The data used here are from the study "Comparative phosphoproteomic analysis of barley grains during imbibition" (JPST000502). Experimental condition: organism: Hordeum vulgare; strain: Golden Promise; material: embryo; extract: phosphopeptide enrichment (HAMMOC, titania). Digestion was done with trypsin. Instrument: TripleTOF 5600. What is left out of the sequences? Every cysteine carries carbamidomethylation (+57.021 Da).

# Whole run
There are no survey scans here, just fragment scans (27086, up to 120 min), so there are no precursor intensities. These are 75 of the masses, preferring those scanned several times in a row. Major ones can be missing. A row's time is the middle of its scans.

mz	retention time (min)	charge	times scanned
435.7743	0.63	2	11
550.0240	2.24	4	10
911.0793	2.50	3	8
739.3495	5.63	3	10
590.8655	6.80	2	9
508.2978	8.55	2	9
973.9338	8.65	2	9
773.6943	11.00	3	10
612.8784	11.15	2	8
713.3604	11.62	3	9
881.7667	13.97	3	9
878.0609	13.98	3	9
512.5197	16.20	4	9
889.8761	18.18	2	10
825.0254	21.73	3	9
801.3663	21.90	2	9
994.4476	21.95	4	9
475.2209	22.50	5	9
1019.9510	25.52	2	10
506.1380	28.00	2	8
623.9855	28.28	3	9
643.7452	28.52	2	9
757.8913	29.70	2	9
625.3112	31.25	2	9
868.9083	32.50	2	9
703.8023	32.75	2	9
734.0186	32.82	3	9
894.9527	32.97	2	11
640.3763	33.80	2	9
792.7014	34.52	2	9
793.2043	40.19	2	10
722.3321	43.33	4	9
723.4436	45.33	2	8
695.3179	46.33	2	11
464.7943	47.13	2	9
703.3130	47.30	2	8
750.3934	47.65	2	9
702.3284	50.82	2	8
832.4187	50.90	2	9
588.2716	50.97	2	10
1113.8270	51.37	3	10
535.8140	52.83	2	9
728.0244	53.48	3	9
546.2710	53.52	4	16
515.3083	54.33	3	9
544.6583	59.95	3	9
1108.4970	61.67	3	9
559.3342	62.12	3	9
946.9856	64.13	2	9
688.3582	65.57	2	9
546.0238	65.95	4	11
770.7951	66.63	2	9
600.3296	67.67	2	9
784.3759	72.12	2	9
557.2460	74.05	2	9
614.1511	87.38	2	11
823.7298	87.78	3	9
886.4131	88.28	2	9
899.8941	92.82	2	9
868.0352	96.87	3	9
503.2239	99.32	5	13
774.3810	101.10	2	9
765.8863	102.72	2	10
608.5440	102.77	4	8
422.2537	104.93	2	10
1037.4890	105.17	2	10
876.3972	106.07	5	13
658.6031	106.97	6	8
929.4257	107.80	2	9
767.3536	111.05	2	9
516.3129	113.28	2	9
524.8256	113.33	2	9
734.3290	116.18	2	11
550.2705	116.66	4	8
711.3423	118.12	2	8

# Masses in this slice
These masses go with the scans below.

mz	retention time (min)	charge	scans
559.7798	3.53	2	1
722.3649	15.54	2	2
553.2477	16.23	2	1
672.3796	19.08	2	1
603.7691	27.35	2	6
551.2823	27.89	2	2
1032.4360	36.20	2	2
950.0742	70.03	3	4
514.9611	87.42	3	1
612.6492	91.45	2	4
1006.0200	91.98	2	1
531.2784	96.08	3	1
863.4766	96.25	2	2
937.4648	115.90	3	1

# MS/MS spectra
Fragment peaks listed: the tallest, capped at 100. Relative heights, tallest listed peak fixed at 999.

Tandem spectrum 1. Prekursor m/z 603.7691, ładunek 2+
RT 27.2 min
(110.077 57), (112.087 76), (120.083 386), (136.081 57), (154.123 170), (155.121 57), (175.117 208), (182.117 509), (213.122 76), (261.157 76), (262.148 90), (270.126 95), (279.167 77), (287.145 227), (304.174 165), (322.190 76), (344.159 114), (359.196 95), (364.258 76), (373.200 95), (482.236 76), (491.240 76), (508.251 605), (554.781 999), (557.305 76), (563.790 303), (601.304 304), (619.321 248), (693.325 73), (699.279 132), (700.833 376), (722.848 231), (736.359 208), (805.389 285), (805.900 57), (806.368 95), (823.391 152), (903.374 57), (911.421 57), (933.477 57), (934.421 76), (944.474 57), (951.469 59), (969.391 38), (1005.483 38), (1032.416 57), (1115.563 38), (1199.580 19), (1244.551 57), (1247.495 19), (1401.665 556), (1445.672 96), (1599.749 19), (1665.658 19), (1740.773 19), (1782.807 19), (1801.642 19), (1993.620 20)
Top hit: FRS[Phospho]LDFGER, probability 0.99
Ion assignments:
- immonium R-NH3, 112.087
- immonium F, 120.083
- y1, 175.117
- b2-NH3, 287.145
- b2, 304.174
- y3-NH3, 344.159
- b3-H3PO4, 373.200
- y4, 508.251
- prec-H3PO4^2, 554.781
- b5-H3PO4, 601.304
- b5, 699.279
- y6, 736.359
- b7-H3PO4, 805.389
- b7, 903.374
- b8, 1032.416

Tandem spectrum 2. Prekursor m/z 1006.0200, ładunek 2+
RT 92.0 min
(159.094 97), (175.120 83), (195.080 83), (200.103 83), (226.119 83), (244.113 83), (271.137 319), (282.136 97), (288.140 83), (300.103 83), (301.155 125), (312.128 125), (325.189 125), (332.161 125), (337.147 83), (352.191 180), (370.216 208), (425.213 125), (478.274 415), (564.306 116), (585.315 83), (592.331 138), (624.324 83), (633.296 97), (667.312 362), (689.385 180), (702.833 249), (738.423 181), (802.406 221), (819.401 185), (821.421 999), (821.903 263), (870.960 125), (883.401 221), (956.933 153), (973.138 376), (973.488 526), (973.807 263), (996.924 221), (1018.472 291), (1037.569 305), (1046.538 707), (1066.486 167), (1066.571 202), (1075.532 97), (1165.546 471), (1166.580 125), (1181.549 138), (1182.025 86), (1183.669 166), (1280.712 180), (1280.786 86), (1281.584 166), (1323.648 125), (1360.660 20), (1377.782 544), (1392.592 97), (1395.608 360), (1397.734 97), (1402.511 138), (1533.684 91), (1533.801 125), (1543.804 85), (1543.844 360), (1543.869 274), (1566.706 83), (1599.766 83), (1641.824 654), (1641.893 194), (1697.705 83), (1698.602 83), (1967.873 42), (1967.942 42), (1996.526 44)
Top hit: QAAVPS[Phospho]PPPPVLEAVPAYK, probability 0.90
Ion assignments:
- b2, 200.103
- b3, 271.137
- internal PAY, 332.161
- b4-H2O, 352.191
- y4, 478.274
- y11^2, 592.331
- y13^2, 689.385
- y15^2, 821.421
- y16^2, 870.960
- y11, 1183.669
- y12, 1280.712
- y13, 1377.782
- b15, 1533.801
- y15-H3PO4, 1543.844
- y15, 1641.824

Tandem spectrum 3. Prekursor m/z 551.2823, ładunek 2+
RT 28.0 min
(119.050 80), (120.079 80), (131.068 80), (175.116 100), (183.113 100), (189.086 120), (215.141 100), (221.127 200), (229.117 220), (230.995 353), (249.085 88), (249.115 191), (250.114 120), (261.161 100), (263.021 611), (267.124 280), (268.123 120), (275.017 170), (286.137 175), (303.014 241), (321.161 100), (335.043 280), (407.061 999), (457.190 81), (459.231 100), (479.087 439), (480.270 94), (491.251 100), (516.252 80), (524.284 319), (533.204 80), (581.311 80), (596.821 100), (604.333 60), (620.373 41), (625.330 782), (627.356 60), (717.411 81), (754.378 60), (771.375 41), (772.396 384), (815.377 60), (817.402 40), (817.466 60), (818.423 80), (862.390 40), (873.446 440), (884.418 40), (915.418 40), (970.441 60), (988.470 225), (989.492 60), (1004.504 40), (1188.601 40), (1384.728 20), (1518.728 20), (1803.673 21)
Top hit: LDTFTSVYR, probability 0.99
Ion assignments:
- immonium F, 120.079
- y1, 175.116
- b2, 229.117
- y4, 524.284
- y5, 625.330
- y6-H2O, 754.378
- y6, 772.396
- y7, 873.446
- y8, 988.470

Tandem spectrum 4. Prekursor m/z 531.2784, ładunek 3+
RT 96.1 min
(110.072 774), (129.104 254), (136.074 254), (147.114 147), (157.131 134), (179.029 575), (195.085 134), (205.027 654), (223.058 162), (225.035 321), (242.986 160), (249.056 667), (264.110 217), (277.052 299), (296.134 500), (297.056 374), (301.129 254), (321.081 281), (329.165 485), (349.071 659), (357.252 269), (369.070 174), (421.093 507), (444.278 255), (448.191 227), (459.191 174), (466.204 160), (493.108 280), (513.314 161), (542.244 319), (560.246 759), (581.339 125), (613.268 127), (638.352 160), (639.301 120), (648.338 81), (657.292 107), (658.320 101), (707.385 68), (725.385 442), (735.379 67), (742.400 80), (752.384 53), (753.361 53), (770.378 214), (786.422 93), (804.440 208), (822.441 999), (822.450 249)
Top hit: TGHYTPLPSGHSPLK, probability 0.99
Ion assignments:
- immonium H, 110.072
- immonium Y, 136.074
- y1, 147.114
- b3, 296.134
- y3, 357.252
- y4, 444.278
- b4, 459.191
- internal PSGHS, 466.204
- b5-H2O, 542.244
- b5, 560.246
- y5, 581.339
- y6, 638.352
- b6-H2O, 639.301
- b6, 657.292
- y7-H2O, 707.385
- y7, 725.385
- b7-H2O, 752.384
- b7, 770.378
- y8-H2O, 804.440
- y8, 822.450

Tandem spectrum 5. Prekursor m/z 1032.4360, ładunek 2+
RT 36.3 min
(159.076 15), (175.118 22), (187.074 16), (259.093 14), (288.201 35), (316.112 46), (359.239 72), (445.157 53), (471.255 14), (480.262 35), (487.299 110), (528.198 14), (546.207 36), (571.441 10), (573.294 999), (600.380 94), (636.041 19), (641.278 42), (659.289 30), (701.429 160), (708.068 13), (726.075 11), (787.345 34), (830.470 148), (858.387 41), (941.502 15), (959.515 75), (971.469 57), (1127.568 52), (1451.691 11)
Top hit: ETEGES[Phospho]EM[Oxidation]RERM[Oxidation]QALR, probability 0.70; else ET[Phospho]EGESEM[Oxidation]RERM[Oxidation]QALR, probability 0.05
The peaks do not settle the modification site.
Ion assignments under the best match:
- y1, 175.118
- y2, 288.201
- y3, 359.239
- y4, 487.299
- b5-H2O, 528.198
- b5, 546.207

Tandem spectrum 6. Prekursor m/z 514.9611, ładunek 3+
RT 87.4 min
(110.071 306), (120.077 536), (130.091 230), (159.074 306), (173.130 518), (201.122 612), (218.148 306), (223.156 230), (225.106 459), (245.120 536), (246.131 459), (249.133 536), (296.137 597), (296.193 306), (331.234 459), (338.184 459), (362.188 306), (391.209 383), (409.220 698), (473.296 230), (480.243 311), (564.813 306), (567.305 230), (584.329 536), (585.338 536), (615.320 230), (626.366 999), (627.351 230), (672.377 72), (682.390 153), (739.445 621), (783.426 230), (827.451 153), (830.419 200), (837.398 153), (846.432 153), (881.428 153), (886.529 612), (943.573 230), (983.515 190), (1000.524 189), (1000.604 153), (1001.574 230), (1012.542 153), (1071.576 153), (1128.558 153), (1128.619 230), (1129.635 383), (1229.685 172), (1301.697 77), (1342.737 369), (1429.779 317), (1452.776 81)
Top hit: ISITGAGGFIASHIAK, probability 0.99
Ion assignments:
- immonium H, 110.071
- a2, 173.130
- b2, 201.122
- y2, 218.148
- internal ASH, 296.137
- b3-H2O, 296.193
- y3, 331.234
- internal SHI, 338.184
- internal IASH, 409.220
- y12^2, 564.813
- y6, 626.366
- y7, 739.445
- y8, 886.529
- y10-NH3, 983.515
- y11, 1071.576
- y12, 1128.619
- y13, 1229.685
- y14, 1342.737
- y15, 1429.779

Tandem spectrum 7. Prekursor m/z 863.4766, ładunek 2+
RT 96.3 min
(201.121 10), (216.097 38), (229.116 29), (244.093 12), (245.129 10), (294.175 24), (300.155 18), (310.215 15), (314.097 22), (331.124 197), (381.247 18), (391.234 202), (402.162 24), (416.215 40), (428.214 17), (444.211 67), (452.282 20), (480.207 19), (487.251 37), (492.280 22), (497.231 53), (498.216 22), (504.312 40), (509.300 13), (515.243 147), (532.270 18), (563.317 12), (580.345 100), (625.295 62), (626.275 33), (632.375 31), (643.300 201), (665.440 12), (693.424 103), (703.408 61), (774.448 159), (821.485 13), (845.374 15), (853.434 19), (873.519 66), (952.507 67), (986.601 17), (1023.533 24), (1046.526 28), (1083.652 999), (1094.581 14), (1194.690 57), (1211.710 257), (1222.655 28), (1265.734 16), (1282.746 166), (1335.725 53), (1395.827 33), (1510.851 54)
Top hit: SQDLAQPLVAAQIPFK, probability 0.99
Ion assignments:
- internal DL-CO, 201.121
- b2, 216.097
- internal DL, 229.116
- internal QD, 244.093
- internal PF, 245.129
- y2, 294.175
- internal DLA, 300.155
- b3-NH3, 314.097
- b3, 331.124
- internal PLVA, 381.247
- y3, 391.234
- a4, 416.215
- internal QDLA, 428.214
- b4, 444.211
- internal PLVAA, 452.282
- a5, 487.251
- b5-H2O, 497.231
- b5-NH3, 498.216
- y4, 504.312
- b5, 515.243
- internal PLVAAQ, 580.345
- b6-H2O, 625.295
- b6-NH3, 626.275
- y5, 632.375
- b6, 643.300
- y6, 703.408
- y7, 774.448
- b8, 853.434
- y8, 873.519
- b9, 952.507
- y9, 986.601
- b10, 1023.533
- y10, 1083.652
- b11, 1094.581
- y11-NH3, 1194.690
- y11, 1211.710
- b12, 1222.655
- y12-NH3, 1265.734
- y12, 1282.746
- b13, 1335.725
- y13, 1395.827
- y14, 1510.851

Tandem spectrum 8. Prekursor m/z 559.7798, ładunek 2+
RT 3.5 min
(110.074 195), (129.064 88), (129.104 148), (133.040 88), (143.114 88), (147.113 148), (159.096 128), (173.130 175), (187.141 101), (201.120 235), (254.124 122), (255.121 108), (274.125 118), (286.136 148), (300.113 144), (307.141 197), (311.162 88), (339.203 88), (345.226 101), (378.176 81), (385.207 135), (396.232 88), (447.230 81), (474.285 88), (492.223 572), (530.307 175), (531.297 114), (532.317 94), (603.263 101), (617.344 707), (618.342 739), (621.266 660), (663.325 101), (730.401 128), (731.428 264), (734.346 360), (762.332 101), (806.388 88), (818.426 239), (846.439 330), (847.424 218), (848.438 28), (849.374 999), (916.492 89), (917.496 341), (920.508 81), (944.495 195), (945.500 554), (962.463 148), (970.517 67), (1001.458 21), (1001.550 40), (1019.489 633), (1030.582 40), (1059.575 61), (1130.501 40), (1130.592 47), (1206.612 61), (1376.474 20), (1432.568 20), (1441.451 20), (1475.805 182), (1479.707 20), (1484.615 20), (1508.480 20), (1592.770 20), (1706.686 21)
Top hit: VGIDLEGGACK, probability 0.99
Ion assignments:
- a2, 129.104
- y1, 147.113
- y2, 307.141
- y3, 378.176
- b4, 385.207
- y5, 492.223
- y6-H2O, 603.263
- y6, 621.266
- y7, 734.346
- y8, 849.374
- y9, 962.463
- y10-H2O, 1001.458
- y10, 1019.489

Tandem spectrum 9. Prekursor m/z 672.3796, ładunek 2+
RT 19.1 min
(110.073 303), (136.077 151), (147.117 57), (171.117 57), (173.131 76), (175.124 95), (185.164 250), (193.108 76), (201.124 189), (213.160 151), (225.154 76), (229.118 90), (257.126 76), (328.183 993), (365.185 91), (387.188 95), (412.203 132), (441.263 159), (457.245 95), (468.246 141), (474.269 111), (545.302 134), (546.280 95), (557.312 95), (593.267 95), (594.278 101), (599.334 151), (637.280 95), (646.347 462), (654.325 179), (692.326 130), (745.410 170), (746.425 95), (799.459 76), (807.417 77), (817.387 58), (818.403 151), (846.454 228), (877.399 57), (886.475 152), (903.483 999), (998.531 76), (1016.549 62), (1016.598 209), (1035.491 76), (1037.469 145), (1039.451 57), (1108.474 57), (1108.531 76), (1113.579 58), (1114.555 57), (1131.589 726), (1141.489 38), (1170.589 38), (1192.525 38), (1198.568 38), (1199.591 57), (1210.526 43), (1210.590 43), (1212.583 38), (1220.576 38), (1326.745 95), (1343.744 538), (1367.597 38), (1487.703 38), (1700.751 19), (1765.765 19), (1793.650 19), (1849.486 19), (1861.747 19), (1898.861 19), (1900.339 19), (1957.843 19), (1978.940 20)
Top hit: LVDIGTVTAQQAK, probability 0.99
Ion assignments:
- a2, 185.164
- y2-NH3, 201.124
- b2, 213.160
- internal DI, 229.118
- b3, 328.183
- b4, 441.263
- y4-NH3, 457.245
- y4, 474.269
- y5, 545.302
- b6, 599.334
- y6, 646.347
- y7, 745.410
- b8, 799.459
- y8, 846.454
- y9-NH3, 886.475
- y9, 903.483
- b10, 998.531
- y10, 1016.549
- y11-H2O, 1113.579
- y11-NH3, 1114.555
- y11, 1131.589
- prec, 1343.744

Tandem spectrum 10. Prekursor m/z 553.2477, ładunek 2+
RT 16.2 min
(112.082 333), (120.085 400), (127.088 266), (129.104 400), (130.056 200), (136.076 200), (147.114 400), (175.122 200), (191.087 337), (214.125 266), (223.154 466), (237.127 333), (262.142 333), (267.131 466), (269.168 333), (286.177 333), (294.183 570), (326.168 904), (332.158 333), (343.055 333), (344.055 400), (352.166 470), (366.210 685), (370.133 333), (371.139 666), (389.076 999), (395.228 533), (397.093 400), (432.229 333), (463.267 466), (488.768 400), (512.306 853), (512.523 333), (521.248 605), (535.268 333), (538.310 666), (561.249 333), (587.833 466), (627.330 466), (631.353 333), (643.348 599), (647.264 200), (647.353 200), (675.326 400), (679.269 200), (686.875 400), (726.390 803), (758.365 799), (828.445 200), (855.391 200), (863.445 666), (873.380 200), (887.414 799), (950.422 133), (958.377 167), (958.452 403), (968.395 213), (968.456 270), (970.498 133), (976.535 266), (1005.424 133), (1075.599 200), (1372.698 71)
Top hit: M[Oxidation]AEDTFTFK, probability 0.99
Ion assignments:
- y1-H2O, 129.104
- y1, 147.114
- a2, 191.087
- y2, 294.183
- y3, 395.228
- prec-CH4SO^2, 521.248
- y5, 643.348
- b6-CH4SO, 647.264
- y6, 758.365
- y7, 887.414
- y8, 958.452

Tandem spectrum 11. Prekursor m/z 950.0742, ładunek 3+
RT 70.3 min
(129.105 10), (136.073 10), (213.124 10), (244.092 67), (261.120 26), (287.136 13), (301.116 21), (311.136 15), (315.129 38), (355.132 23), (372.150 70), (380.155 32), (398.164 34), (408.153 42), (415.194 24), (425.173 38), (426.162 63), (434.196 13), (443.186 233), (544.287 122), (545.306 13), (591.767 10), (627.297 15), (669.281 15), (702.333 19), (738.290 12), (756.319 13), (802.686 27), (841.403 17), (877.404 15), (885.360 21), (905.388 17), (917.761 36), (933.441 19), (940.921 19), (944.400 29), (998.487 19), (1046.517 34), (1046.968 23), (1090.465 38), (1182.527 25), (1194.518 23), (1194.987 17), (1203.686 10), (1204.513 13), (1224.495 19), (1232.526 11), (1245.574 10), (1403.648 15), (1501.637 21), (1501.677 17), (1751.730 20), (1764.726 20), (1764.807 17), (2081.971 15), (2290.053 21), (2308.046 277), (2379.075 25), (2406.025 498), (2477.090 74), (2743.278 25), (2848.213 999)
Top hit: AGDQAPESELAYDFGDESVRS[Phospho]PGSAGR, probability 0.85
Ion assignments:
- immonium Y, 136.073
- b3, 244.092
- internal GDQ, 301.116
- internal DQA, 315.129
- b4, 372.150
- a5, 415.194
- b5-H2O, 425.173
- b5-NH3, 426.162
- y8^2, 434.196
- b5, 443.186
- y6, 544.287
- y11^2, 591.767
- internal PESELA, 627.297
- b7, 669.281
- y14-H3PO4^2, 702.333
- b8, 756.319
- b9, 885.360
- y18-H3PO4^2, 933.441
- prec-NH3^3, 944.400
- y19^2, 1046.968
- y20^2, 1090.465
- y11, 1182.527
- y22-H2O^2, 1194.518
- y22-NH3^2, 1194.987
- b12, 1232.526
- y14-H3PO4, 1403.648
- y14, 1501.637
- y20-H3PO4, 2081.971
- y22-H3PO4, 2308.046
- y23-H3PO4, 2379.075
- y22, 2406.025
- y23, 2477.090
- prec, 2848.213

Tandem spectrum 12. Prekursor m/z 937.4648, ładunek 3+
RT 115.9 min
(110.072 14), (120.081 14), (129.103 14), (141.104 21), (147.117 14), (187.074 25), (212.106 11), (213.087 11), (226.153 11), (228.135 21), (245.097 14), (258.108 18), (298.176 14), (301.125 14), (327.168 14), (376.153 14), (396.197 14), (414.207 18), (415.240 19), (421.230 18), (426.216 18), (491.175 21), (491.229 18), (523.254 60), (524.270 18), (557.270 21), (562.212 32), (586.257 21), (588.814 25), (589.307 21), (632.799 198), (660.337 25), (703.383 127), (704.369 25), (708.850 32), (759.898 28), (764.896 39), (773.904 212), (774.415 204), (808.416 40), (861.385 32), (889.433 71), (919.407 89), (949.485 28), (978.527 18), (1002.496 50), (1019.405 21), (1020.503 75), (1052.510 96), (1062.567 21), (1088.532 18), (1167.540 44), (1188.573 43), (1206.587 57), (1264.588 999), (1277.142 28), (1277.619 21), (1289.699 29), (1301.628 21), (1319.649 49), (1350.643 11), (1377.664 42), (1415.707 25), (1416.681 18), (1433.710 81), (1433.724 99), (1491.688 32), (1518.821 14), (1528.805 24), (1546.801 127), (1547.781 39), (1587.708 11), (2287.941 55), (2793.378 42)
Top hit: EGAPTAVSHGLWLNIPDYDAPTQMVK, probability 0.90
Ion assignments:
- immonium H, 110.072
- y1-H2O, 129.103
- b2, 187.074
- internal PD, 213.087
- internal LN, 228.135
- b3, 258.108
- internal PTQ, 327.168
- internal PDYD, 491.175
- internal PDYDA, 562.212
- y5-NH3, 589.307
- y11^2, 632.799
- b13^2, 660.337
- y6, 703.383
- b14-NH3^2, 708.850
- b15-H2O^2, 764.896
- b15^2, 773.904
- y7, 774.415
- y8, 889.433
- b11-H2O, 1002.496
- b11, 1020.503
- y9, 1052.510
- y10, 1167.540
- b12-H2O, 1188.573
- b12, 1206.587
- y11, 1264.588
- y23^2, 1277.142
- b13, 1319.649
- y12, 1377.664
- b14-H2O, 1415.707
- b14-NH3, 1416.681
- b14, 1433.724
- y13, 1491.688
- b15-H2O, 1528.805
- b15, 1546.801

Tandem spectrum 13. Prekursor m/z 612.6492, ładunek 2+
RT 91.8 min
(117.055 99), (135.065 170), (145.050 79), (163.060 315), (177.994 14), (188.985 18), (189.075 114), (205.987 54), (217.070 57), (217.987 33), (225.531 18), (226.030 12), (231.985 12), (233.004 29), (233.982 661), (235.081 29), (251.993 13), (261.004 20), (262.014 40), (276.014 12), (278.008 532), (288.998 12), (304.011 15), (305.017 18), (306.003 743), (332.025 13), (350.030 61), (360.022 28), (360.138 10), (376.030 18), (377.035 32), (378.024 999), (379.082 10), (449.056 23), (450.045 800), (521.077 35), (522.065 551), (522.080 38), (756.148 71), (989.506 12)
Top hit: unidentified

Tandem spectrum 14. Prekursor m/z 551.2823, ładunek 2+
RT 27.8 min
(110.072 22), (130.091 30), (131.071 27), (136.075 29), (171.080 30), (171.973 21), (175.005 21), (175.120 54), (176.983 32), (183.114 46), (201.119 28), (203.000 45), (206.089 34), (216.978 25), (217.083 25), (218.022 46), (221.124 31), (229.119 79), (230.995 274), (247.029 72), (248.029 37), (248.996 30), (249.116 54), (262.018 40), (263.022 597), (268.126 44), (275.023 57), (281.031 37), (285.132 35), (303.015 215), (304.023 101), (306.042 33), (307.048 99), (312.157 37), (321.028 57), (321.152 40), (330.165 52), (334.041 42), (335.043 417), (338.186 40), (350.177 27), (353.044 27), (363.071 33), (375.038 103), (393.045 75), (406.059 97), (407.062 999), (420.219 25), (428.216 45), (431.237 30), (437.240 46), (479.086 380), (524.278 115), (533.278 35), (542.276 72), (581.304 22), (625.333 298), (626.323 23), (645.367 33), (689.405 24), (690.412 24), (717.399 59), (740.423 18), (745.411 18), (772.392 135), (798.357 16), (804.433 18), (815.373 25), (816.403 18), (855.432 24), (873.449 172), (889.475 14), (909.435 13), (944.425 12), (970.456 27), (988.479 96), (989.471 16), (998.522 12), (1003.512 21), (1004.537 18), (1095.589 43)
The same precursor as scan 3 and at about the same time. The peaks in common include that scan's b2, y1, y4, y5, y6, y7 and y8.
Top hit: LDTFTSVYR, probability 0.99
Ion assignments:
- immonium Y, 136.075
- y1, 175.120
- b2, 229.119
- b3-H2O, 312.157
- y2-NH3, 321.152
- b3, 330.165
- y2, 338.186
- y3-NH3, 420.219
- y7-H2O^2, 428.216
- y4, 524.278
- prec-H2O^2, 542.276
- y5, 625.333
- y6, 772.392
- y7-H2O, 855.432
- y7, 873.449
- b8-H2O, 909.435
- y8-H2O, 970.456
- y8, 988.479

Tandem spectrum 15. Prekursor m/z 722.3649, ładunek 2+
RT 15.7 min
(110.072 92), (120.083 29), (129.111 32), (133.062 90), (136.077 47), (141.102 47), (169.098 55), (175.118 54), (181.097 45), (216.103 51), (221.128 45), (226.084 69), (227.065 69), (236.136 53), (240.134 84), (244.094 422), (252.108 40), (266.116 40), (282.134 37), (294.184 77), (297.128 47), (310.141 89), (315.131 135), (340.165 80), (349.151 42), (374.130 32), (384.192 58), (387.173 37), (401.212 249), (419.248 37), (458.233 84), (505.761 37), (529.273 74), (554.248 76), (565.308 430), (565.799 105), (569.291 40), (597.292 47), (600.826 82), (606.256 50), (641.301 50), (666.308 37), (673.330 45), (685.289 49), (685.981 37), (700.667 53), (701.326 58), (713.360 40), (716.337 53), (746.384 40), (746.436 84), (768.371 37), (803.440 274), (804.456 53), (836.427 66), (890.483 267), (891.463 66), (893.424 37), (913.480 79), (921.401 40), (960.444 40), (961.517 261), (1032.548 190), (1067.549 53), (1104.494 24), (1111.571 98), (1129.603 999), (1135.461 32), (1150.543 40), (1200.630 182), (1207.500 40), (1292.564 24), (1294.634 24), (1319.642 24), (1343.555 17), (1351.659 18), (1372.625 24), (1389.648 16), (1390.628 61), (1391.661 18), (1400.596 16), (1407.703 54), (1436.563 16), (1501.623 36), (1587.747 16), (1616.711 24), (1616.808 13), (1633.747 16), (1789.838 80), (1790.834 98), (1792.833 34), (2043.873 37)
Top hit: DQAPAASGPNQIFK, probability 0.99
Ion assignments:
- immonium F, 120.083
- internal AP-CO, 141.102
- internal AP, 169.098
- b2-H2O, 226.084
- b2-NH3, 227.065
- internal APA, 240.134
- b2, 244.094
- y2, 294.184
- b3, 315.131
- internal PNQ, 340.165
- internal PAASG, 384.192
- b6, 554.248
- y11^2, 565.308
- y12^2, 600.826
- b7, 641.301
- prec-H2O^2, 713.360
- y7, 803.440
- y8, 890.483
- y9, 961.517
- y10, 1032.548
- y11-H2O, 1111.571
- y11, 1129.603
- b12, 1150.543
- y12, 1200.630

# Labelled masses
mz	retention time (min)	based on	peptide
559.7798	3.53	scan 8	VGIDLEGGACK
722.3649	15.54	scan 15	DQAPAASGPNQIFK
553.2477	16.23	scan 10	M[Oxidation]AEDTFTFK
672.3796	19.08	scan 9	LVDIGTVTAQQAK
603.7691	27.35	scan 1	FRS[Phospho]LDFGER
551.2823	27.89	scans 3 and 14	LDTFTSVYR
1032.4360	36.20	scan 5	ETEGES[Phospho]EM[Oxidation]RERM[Oxidation]QALR (uncertain)
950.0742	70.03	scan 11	AGDQAPESELAYDFGDESVRS[Phospho]PGSAGR
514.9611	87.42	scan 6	ISITGAGGFIASHIAK
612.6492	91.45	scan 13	unlabelled
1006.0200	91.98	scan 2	QAAVPS[Phospho]PPPPVLEAVPAYK
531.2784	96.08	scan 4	TGHYTPLPSGHSPLK
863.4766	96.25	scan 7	SQDLAQPLVAAQIPFK
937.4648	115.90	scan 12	EGAPTAVSHGLWLNIPDYDAPTQMVK